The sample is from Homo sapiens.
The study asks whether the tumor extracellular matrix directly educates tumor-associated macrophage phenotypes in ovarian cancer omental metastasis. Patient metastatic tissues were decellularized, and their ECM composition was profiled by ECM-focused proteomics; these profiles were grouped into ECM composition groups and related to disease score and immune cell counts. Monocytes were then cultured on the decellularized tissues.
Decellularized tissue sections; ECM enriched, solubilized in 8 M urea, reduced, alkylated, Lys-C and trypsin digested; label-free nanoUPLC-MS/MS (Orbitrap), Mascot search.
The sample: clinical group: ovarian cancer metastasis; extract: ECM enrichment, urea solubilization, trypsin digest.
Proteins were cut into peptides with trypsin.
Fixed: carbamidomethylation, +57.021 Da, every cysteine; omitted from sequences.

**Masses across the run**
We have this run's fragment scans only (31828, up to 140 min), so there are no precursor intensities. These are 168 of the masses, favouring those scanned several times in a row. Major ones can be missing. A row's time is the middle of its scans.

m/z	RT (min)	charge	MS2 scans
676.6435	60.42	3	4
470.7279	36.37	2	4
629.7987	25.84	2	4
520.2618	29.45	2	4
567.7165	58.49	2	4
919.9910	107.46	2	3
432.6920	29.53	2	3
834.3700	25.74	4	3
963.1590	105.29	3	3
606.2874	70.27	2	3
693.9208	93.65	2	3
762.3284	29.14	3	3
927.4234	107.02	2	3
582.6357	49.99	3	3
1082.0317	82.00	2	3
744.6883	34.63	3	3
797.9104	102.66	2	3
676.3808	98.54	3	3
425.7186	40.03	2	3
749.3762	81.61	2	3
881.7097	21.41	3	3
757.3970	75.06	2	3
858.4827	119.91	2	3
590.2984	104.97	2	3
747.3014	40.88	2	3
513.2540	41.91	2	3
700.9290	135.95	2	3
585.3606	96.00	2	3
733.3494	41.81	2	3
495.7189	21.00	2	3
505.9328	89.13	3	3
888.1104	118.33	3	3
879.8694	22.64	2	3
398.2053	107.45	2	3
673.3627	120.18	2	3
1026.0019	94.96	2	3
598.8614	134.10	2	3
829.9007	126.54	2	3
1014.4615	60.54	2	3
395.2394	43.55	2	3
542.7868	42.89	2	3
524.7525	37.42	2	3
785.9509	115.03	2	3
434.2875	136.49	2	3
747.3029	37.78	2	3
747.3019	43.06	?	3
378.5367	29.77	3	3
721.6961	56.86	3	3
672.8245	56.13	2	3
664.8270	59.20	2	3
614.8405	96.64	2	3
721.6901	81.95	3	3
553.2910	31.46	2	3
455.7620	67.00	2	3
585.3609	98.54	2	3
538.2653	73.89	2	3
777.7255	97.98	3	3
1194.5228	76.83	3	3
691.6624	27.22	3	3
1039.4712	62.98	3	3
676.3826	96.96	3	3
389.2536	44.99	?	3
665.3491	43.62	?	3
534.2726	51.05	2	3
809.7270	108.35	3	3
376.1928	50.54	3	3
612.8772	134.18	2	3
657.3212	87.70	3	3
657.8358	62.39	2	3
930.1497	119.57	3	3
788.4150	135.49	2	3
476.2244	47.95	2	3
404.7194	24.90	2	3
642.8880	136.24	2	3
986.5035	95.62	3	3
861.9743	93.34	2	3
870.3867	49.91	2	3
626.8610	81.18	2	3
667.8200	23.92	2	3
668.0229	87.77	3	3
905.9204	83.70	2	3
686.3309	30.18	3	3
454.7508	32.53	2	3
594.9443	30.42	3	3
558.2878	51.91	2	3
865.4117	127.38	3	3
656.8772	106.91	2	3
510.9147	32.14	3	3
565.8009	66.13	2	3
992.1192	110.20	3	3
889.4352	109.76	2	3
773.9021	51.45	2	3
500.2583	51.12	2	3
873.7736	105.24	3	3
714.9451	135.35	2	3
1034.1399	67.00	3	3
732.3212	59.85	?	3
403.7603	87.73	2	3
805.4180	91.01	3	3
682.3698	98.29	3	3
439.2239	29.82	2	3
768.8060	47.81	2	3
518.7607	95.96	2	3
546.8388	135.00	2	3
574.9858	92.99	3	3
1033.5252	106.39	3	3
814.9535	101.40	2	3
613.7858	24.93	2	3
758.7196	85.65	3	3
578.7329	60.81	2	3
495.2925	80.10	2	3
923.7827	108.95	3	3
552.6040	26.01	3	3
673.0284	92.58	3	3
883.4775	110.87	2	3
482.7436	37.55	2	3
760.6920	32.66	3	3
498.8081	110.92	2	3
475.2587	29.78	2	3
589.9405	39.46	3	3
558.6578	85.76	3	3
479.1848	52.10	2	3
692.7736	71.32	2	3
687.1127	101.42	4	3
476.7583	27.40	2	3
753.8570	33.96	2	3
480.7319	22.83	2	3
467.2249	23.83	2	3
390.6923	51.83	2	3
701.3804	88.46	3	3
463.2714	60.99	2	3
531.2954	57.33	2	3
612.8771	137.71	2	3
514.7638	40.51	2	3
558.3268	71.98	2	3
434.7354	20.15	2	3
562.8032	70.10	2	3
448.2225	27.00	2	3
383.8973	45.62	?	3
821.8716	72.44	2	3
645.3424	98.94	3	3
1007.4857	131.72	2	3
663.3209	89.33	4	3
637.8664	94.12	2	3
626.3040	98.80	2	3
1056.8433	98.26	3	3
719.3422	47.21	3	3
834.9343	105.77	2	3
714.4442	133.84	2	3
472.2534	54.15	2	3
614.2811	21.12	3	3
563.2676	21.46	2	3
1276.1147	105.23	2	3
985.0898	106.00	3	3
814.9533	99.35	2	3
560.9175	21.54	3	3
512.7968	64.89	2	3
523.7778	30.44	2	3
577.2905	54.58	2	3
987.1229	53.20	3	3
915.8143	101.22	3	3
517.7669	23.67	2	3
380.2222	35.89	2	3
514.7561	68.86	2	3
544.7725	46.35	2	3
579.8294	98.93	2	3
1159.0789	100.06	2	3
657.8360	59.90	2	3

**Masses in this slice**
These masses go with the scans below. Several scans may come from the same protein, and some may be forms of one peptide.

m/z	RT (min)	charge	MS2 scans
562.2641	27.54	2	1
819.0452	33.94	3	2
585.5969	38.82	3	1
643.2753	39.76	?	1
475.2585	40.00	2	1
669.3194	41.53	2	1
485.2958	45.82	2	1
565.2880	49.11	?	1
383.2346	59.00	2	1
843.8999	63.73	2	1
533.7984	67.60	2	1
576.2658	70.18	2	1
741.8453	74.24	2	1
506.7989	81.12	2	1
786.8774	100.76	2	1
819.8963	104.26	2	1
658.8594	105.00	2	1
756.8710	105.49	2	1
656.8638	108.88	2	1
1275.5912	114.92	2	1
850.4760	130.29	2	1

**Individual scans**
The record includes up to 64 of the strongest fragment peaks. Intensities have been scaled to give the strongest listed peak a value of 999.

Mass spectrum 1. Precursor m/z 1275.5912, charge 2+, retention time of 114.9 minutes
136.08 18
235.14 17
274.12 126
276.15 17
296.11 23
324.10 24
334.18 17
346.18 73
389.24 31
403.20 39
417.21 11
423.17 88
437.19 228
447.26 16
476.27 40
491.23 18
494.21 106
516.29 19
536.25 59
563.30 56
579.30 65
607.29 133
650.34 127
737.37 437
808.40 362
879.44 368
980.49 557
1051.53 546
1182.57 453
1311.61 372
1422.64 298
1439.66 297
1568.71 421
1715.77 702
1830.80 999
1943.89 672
Possible identities:
* LCYVALDFEQEMATAASSSSLEK (99%)
Source protein: Actin, cytoplasmic 2 (ACTG1, P63261) (or a close relative)
Annotation:
- immonium Y, 136.08
- b2, 274.12
- y2, 276.15
- internal CY-CO, 296.11
- internal CY, 324.10
- internal YVA, 334.18
- y3, 389.24
- internal CYV, 423.17
- b3, 437.19
- y4, 476.27
- internal CYVA, 494.21
- b4, 536.25
- y5, 563.30
- a5, 579.30
- b5, 607.29
- y6, 650.34
- y7, 737.37
- y8, 808.40
- y9, 879.44
- y10, 980.49
- y11, 1051.53
- y12, 1182.57
- y13, 1311.61
- y14-NH3, 1422.64
- y14, 1439.66
- y15, 1568.71
- y16, 1715.77
- y17, 1830.80
- y18, 1943.89

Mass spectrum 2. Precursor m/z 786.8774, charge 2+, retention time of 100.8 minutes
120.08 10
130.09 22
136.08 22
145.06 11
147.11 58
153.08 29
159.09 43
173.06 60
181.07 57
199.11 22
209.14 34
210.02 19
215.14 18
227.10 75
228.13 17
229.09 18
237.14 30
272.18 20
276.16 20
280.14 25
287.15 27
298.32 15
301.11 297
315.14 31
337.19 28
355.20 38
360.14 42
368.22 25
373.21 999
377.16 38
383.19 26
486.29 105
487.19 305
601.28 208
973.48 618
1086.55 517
Possible identities:
* (carb)-EQWLNNMQIPEK (90%)
Source protein: Spectrin beta chain, non-erythrocytic 1 (SPTBN1, Q01082)
Annotation:
- y1-NH3, 130.09
- a1, 145.06
- y1, 147.11
- immonium W, 159.09
- b1, 173.06
- internal PE-CO, 199.11
- internal PE, 227.10
- internal LN, 228.13
- internal NN, 229.09
- y2, 276.16
- internal QW-CO, 287.15
- b2, 301.11
- internal QW, 315.14
- y3-H2O, 355.20
- internal NNM, 360.14
- y3, 373.21
- y4, 486.29
- b3, 487.19
- y8, 973.48
- y9, 1086.55

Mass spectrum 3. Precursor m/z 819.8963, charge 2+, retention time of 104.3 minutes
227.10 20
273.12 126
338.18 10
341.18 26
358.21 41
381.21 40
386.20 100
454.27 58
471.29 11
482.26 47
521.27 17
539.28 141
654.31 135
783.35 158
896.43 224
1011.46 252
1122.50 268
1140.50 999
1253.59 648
Possible identities:
* TGNLIEDIEDGTFSK (99%)
Source protein: Mimecan (OGN, P20774)
Annotation:
- b3, 273.12
- a4, 358.21
- y3, 381.21
- b4, 386.20
- y4, 482.26
- y5-H2O, 521.27
- y5, 539.28
- y6, 654.31
- y7, 783.35
- y8, 896.43
- y9, 1011.46
- y10-H2O, 1122.50
- y10, 1140.50
- y11, 1253.59

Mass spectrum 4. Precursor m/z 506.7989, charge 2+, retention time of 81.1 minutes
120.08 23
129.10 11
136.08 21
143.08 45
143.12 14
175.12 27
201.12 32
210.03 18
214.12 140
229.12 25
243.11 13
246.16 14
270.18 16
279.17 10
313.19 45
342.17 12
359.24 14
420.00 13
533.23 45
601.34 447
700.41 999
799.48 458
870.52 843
Possible identities:
* (carb)-VAVVNQIAR (80%)
* another sequence or form (20%)
Source protein: Spectrin beta chain, non-erythrocytic 1 (SPTBN1, Q01082), if the peptide is right
Annotation:
- b1, 143.08
- y1, 175.12
- b2, 214.12
- internal NQ, 243.11
- y2, 246.16
- internal AVV, 270.18
- b3, 313.19
- y3, 359.24
- y5, 601.34
- y6, 700.41
- y7, 799.48
- y8, 870.52

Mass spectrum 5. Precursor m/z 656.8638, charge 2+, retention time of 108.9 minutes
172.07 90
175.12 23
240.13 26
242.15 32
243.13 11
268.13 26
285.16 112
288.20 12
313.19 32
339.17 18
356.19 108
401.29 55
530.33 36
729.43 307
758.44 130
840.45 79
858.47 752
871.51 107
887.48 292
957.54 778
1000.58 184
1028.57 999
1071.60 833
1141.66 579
Possible identities:
* (carb)-QIAVEAQEILR (75%)
* another sequence or form (25%)
Source protein: Flotillin-2 (FLOT2, Q14254), if the peptide is right
Annotation:
- b1, 172.07
- y1, 175.12
- internal EI, 243.13
- b2-NH3, 268.13
- b2, 285.16
- y2, 288.20
- b3-NH3, 339.17
- b3, 356.19
- y3, 401.29
- y4, 530.33
- y6, 729.43
- y7-H2O, 840.45
- y7, 858.47
- y8, 957.54
- y9, 1028.57
- y10, 1141.66

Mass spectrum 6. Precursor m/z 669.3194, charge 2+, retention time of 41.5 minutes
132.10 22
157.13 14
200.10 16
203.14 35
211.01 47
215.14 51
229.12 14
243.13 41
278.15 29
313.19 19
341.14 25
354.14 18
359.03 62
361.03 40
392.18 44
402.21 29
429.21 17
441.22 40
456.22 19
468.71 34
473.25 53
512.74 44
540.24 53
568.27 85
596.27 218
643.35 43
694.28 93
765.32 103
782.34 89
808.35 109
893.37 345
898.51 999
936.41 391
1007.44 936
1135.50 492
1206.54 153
Possible identities:
* LESEHPDQAQAI (99%)
Source protein: Spectrin beta chain, non-erythrocytic 1 (SPTBN1, Q01082)
Annotation:
- y1, 132.10
- internal QA, 200.10
- y2, 203.14
- a2, 215.14
- b2, 243.13
- y3-H2O, 313.19
- internal PDQ, 341.14
- internal SEH, 354.14
- b8²⁺, 468.71
- internal PDQAQ, 540.24
- b5, 596.27
- b7, 808.35
- b8, 936.41
- b9, 1007.44
- b10, 1135.50
- b11, 1206.54

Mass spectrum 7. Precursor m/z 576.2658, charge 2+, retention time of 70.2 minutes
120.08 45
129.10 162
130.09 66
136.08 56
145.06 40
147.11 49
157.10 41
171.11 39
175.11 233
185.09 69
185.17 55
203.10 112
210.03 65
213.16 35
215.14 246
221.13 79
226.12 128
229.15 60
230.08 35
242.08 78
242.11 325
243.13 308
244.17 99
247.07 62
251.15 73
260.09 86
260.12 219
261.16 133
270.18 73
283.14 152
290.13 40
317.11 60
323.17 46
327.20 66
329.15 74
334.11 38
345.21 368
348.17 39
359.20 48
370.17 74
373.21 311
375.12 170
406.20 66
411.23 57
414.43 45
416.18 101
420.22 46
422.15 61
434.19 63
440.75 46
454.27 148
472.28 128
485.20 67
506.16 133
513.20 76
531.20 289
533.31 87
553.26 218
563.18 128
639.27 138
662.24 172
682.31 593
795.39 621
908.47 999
Possible identities:
* TTGIVMDSGDGV (99%)
Source protein: Actin, cytoplasmic 2 (ACTG1, P63261) (or a close relative)
Annotation:
- y2-H2O, 157.10
- y2, 175.11
- b2-H2O, 185.09
- b2, 203.10
- internal GDG, 230.08
- internal DSG-H2O, 242.08
- b3-H2O, 242.11
- internal DSG, 260.09
- b3, 260.12
- internal GIV, 270.18
- y3, 290.13
- internal SGDG, 317.11
- y4-H2O, 329.15
- internal MDS, 334.11
- a4, 345.21
- b4, 373.21
- internal DSGD, 375.12
- y5-H2O, 416.18
- y5, 434.19
- b5-H2O, 454.27
- b5, 472.28
- y6-H2O, 531.20
- y7-H2O, 662.24

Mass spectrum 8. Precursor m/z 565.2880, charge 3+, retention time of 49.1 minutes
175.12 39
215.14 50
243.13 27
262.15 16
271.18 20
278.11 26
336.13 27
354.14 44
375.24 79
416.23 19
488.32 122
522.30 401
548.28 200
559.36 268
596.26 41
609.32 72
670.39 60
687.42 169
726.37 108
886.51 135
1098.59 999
Against scan 6, the neutral mass is about 356.22 Da heavier. Recurring here: scan 6's b2 and b5. Shifted by that mass: scan 6's y1 to 488.32 (y4 here), y2 to 559.36 (y5 here).
Possible identities:
* LESEHPDQAQAILSR (99%)
Source protein: Spectrin beta chain, non-erythrocytic 1 (SPTBN1, Q01082)
Annotation:
- y1, 175.12
- a2, 215.14
- b2, 243.13
- y2, 262.15
- y5-H2O²⁺, 271.18
- internal SEH-H2O, 336.13
- internal SEH, 354.14
- y3, 375.24
- y4, 488.32
- y5, 559.36
- b5, 596.26
- y11-H2O²⁺, 609.32
- y6-NH3, 670.39
- y6, 687.42
- y13²⁺, 726.37
- y8, 886.51
- y10, 1098.59

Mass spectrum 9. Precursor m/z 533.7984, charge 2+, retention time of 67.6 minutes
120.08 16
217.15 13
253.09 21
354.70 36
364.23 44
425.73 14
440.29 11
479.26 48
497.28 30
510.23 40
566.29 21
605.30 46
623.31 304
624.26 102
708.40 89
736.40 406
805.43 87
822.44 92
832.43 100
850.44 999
Possible identities:
* LLHDSGLNVV (99%)
Source protein: Amine oxidase [flavin-containing] B (MAOB, P27338)
Annotation:
- y2, 217.15
- internal HD, 253.09
- b3, 364.23
- b8²⁺, 425.73
- b4, 479.26
- b5, 566.29
- b6-H2O, 605.30
- b6, 623.31
- a7, 708.40
- b7, 736.40
- a8, 822.44
- b8-H2O, 832.43
- b8, 850.44

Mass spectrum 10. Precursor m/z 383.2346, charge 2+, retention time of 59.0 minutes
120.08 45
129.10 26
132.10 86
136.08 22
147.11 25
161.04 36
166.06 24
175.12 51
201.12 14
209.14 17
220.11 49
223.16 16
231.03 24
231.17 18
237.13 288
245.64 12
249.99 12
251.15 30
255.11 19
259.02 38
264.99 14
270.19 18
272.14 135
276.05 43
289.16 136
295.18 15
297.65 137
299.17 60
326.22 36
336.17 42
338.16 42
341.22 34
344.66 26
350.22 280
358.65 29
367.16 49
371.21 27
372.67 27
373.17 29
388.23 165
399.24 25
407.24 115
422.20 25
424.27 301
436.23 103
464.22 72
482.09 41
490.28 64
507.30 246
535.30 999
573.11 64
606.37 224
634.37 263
Possible identities:
* VHIGQVI (95%)
Source protein: Large ribosomal subunit protein uL16 (RPL10, P27635) (or a close relative)
Annotation:
- y1, 132.10
- a2, 209.14
- internal HI-CO, 223.16
- y2, 231.17
- b2, 237.13
- internal HI, 251.15
- internal IGQ, 299.17
- y3-H2O, 341.22
- b3, 350.22
- b4, 407.24
- internal HIGQ, 436.23
- a5, 507.30
- b5, 535.30
- a6, 606.37
- b6, 634.37

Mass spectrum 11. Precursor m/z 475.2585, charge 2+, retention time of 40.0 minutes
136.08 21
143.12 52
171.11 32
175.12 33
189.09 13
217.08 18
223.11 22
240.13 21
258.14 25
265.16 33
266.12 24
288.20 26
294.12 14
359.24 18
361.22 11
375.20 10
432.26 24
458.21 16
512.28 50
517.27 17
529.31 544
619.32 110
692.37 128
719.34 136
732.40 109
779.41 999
Possible identities:
* AVSYPASVR (99%)
Source protein: Tenascin-X (TNXB, P22105)
Annotation:
- immonium Y, 136.08
- a2, 143.12
- b2, 171.11
- y1, 175.12
- b3-H2O, 240.13
- b3, 258.14
- y5²⁺, 265.16
- y3, 361.22
- y4, 432.26
- y5-NH3, 512.28
- y5, 529.31
- y6, 692.37
- y7, 779.41

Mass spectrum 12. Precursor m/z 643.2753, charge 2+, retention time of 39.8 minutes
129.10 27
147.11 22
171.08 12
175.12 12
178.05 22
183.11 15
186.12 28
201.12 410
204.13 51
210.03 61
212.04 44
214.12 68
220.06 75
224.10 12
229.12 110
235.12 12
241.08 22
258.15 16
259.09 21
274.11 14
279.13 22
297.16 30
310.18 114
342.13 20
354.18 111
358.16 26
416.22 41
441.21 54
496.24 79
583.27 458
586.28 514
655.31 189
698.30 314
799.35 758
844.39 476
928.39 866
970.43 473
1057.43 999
Possible identities:
* DLEETDSGEYK (99%)
Source protein: Sialoadhesin (SIGLEC1, Q9BZZ2)
Annotation:
- y1-H2O, 129.10
- y1, 147.11
- a2, 201.12
- b2, 229.12
- internal EE-H2O, 241.08
- internal EE, 259.09
- internal SGE, 274.11
- y2, 310.18
- b3, 358.16
- y4, 496.24
- y5, 583.27
- y6, 698.30
- y7, 799.35
- y8, 928.39
- y9, 1057.43

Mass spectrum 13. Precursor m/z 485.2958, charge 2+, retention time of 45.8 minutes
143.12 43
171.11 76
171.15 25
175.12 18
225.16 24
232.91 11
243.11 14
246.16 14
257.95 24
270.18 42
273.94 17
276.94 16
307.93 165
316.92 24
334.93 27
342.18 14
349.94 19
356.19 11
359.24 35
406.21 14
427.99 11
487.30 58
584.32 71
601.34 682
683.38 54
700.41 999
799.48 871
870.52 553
Possible identities:
* VAVVNQIAR (99%)
Source protein: Spectrin beta chain, non-erythrocytic 1 (SPTBN1, Q01082)
Annotation:
- a2, 143.12
- b2, 171.11
- y1, 175.12
- internal NQ, 243.11
- y2, 246.16
- b3, 270.18
- internal VNQ, 342.18
- internal NQI, 356.19
- y3, 359.24
- y4, 487.30
- y5-NH3, 584.32
- y5, 601.34
- y6-NH3, 683.38
- y6, 700.41
- y7, 799.48
- y8, 870.52

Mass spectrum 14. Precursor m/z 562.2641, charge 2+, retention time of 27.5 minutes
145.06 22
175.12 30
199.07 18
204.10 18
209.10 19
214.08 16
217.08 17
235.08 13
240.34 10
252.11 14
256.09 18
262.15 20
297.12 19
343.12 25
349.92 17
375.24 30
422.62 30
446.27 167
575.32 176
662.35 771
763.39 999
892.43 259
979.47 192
Possible identities:
* SGSETSEALSR (99%)
Source protein: Fatty acid synthase (FASN, P49327)
Annotation:
- b2, 145.06
- y1, 175.12
- internal SE-H2O, 199.07
- a3, 204.10
- b3-H2O, 214.08
- internal SE, 217.08
- y2, 262.15
- b4-H2O, 343.12
- y3, 375.24
- y4, 446.27
- y5, 575.32
- y6, 662.35
- y7, 763.39
- y9, 979.47

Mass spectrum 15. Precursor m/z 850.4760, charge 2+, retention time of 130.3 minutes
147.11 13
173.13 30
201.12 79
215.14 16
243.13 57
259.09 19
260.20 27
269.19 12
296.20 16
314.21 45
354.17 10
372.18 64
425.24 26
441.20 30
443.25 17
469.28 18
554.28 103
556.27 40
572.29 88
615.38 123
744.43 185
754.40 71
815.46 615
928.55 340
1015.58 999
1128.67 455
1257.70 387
Possible identities:
* SLLEELSLAENQLLK (99%)
Source protein: Mimecan (OGN, P20774)
Annotation:
- y1, 147.11
- a2, 173.13
- b2, 201.12
- internal LE-CO, 215.14
- internal LE, 243.13
- internal EE, 259.09
- y2, 260.20
- b3-H2O, 296.20
- b3, 314.21
- internal LEE-H2O, 354.17
- internal LEE, 372.18
- b4-H2O, 425.24
- b4, 443.25
- internal NQLL, 469.28
- b5-H2O, 554.28
- b5, 572.29
- y5, 615.38
- y6, 744.43
- b7-H2O, 754.40
- y7, 815.46
- y8, 928.55
- y9, 1015.58
- y10, 1128.67
- y11, 1257.70

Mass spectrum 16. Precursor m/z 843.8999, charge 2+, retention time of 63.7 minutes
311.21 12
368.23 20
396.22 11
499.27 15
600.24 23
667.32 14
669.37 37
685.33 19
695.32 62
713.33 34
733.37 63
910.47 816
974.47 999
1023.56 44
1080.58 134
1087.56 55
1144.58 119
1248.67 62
Possible identities:
* GEMGPAGIP(ox)GAP(ox)GLM(ox)GAR (40%)
* another sequence or form (60%)
Source protein: Collagen alpha-1(III) chain (COL3A1, P02461), if the peptide is right
Annotation:
- b7, 600.24
- y7-CH4SO, 669.37
- a8, 685.33
- b8-H2O, 695.32
- b8, 713.33
- y7, 733.37
- y10-CH4SO, 910.47
- y10, 974.47
- y11-CH4SO, 1023.56
- y12-CH4SO, 1080.58
- y11, 1087.56
- y12, 1144.58
- y14-CH4SO, 1248.67

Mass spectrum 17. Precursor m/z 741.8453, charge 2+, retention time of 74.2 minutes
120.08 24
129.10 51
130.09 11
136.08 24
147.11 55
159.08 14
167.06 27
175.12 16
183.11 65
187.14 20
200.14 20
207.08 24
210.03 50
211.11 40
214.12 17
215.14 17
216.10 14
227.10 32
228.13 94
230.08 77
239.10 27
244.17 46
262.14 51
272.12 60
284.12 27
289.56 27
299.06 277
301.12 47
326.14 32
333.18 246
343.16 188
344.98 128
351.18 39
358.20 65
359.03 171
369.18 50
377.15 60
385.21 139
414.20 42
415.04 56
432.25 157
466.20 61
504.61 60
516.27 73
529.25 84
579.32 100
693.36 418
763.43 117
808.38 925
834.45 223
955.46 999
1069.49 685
Possible identities:
* LNDANFDNFVADK (99%)
Source protein: Protein disulfide-isomerase A4 (PDIA4, P13667)
Annotation:
- immonium F, 120.08
- y1-H2O, 129.10
- y1-NH3, 130.09
- y1, 147.11
- a2, 200.14
- b2-NH3, 211.11
- b2, 228.13
- internal ND, 230.08
- y2, 262.14
- internal NDA, 301.12
- b3-NH3, 326.14
- y3, 333.18
- b3, 343.16
- internal NFD, 377.15
- b4, 414.20
- y4, 432.25
- y5, 579.32
- y6, 693.36
- y7, 808.38
- y8, 955.46
- y9, 1069.49

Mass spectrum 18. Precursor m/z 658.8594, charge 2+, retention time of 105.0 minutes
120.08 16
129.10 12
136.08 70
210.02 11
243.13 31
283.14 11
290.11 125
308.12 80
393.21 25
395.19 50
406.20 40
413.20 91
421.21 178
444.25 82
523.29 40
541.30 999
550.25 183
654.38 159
Possible identities:
* (carb)-TYIELLPPAEK (90%)
Source protein: Sorbin and SH3 domain-containing protein 1 (SORBS1, Q9BX66)
Annotation:
- y1-H2O, 129.10
- immonium Y, 136.08
- internal IE, 243.13
- b2-H2O, 290.11
- b2, 308.12
- a3, 393.21
- internal PPAE, 395.19
- internal YIE, 406.20
- b3, 421.21
- y4, 444.25
- y5-H2O, 523.29
- y5, 541.30
- b4, 550.25
- y6, 654.38

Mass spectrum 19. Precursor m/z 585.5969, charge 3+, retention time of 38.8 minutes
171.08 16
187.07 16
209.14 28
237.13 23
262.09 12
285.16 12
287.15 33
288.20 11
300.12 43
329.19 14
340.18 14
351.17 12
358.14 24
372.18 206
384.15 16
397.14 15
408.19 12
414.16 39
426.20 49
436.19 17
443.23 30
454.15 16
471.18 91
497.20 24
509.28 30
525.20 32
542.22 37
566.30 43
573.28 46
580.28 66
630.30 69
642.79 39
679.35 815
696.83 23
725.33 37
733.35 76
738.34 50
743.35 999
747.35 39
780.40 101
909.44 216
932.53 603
Possible identities:
* GENGLP(ox)GENGAP(ox)GPM(ox)GPR (30%)
* GENGLP(ox)GENGAP(ox)GP(ox)MGPR (5%)
* another sequence or form (65%)
Source protein: Collagen alpha-1(III) chain (COL3A1, P02461), if the peptide is right
Annotation for the first candidate:
- b2, 187.07
- internal NGL, 285.16
- y5²⁺, 287.15
- internal P(ox)GE, 300.12
- y3, 329.19
- y7-CH4SO²⁺, 340.18
- b4, 358.14
- y7²⁺, 372.18
- internal P(ox)GEN, 414.16
- internal P(ox)GENG, 471.18
- y5-CH4SO, 509.28
- internal P(ox)GENGA, 542.22
- y6-CH4SO, 566.30
- y5, 573.28
- y6, 630.30
- y13²⁺, 642.79
- y7-CH4SO, 679.35
- y7, 743.35

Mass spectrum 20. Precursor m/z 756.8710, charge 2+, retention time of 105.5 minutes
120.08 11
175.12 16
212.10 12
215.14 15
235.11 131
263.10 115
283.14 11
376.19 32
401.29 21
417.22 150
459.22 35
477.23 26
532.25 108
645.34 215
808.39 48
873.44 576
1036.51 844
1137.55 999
Possible identities:
* DFLTYDILDQNR (99%)
Source protein: Glutathione S-transferase Mu 3 (GSTM3, P21266)
Annotation:
- immonium F, 120.08
- y1, 175.12
- internal LT, 215.14
- a2, 235.11
- b2, 263.10
- b3, 376.19
- y3, 417.22
- b4-H2O, 459.22
- b4, 477.23
- y4, 532.25
- y5, 645.34
- y7, 873.44
- y8, 1036.51
- y9, 1137.55

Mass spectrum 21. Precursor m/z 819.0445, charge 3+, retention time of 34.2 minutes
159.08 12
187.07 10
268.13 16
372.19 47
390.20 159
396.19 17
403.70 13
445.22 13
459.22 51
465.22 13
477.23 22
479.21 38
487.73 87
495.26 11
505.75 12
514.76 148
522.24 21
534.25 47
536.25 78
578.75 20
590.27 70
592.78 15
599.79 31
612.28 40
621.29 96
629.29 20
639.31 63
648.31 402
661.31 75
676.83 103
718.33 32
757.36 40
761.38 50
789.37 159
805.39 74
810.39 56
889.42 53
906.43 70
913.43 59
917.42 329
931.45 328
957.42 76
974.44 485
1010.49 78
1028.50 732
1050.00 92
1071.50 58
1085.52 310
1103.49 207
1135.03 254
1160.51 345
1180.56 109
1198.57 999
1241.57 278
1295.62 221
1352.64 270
Possible identities:
* GEP(ox)GPQGHAGAQGPP(ox)GP(ox)P(ox)GINGSP(ox)GGK (40%)
* another sequence or form (60%)
Source protein: Collagen alpha-1(III) chain (COL3A1, P02461), if the peptide is right
Annotation:
- a2, 159.08
- b2, 187.07
- internal P(ox)GP, 268.13
- internal INGS, 372.19
- internal P(ox)GPQ, 396.19
- b11-H2O²⁺, 479.21
- y11-H2O²⁺, 505.75
- y11²⁺, 514.76
- internal P(ox)GPQGH, 590.27
- y13²⁺, 599.79
- b14²⁺, 629.29
- y14-H2O²⁺, 639.31
- y14²⁺, 648.31
- y15²⁺, 676.83
- b11-H2O, 957.42
- y11-H2O, 1010.49
- y11, 1028.50
- y23²⁺, 1050.00
- y12, 1085.52
- b12, 1103.49
- y25²⁺, 1135.03
- b13, 1160.51
- y13-H2O, 1180.56
- y13, 1198.57
- y14, 1295.62
- y15, 1352.64

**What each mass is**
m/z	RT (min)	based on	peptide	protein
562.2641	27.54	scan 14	SGSETSEALSR	FASN
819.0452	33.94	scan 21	GEP(ox)GPQGHAGAQGPP(ox)GP(ox)P(ox)GINGSP(ox)GGK (only a guess)	COL3A1, if the peptide is right
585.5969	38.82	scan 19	GENGLP(ox)GENGAP(ox)GPM(ox)GPR (only a guess)	COL3A1, if the peptide is right
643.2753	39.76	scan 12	DLEETDSGEYK	SIGLEC1
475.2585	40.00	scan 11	AVSYPASVR	TNXB
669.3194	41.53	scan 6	LESEHPDQAQAI	SPTBN1
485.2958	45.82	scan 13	VAVVNQIAR	SPTBN1
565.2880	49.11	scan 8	LESEHPDQAQAILSR	SPTBN1
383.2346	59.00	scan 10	VHIGQVI	RPL10 (or a close relative)
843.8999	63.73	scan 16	GEMGPAGIP(ox)GAP(ox)GLM(ox)GAR (only a guess)	COL3A1, if the peptide is right
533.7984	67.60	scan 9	LLHDSGLNVV	MAOB
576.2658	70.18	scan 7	TTGIVMDSGDGV	ACTG1 (or a close relative)
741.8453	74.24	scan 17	LNDANFDNFVADK	PDIA4
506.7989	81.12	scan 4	(carb)-VAVVNQIAR (uncertain)	SPTBN1, if the peptide is right
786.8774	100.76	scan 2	(carb)-EQWLNNMQIPEK	SPTBN1
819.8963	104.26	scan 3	TGNLIEDIEDGTFSK	OGN
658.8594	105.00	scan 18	(carb)-TYIELLPPAEK	SORBS1
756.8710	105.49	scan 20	DFLTYDILDQNR	GSTM3
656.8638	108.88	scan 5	(carb)-QIAVEAQEILR (uncertain)	FLOT2, if the peptide is right
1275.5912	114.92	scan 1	LCYVALDFEQEMATAASSSSLEK	ACTG1 (or a close relative)
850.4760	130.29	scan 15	SLLEELSLAENQLLK	OGN

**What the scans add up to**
- Scans 1 and 7: 2 peptides of Actin, cytoplasmic 2 (ACTG1, P63261). These scans cover residues 148-159 and 216-238 of its 375 residues. Each could also come from a close relative.
- Scans 2, 6, 8 and 13: 4 peptides of Spectrin beta chain, non-erythrocytic 1 (SPTBN1, Q01082). These scans cover residues 869-880, 905-913 and 1022-1036 of its 2364 residues. Scan 4 may belong here too.
- Scans 3 and 15: 2 peptides of Mimecan (OGN, P20774). These scans cover residues 151-165 and 167-181 of its 298 residues.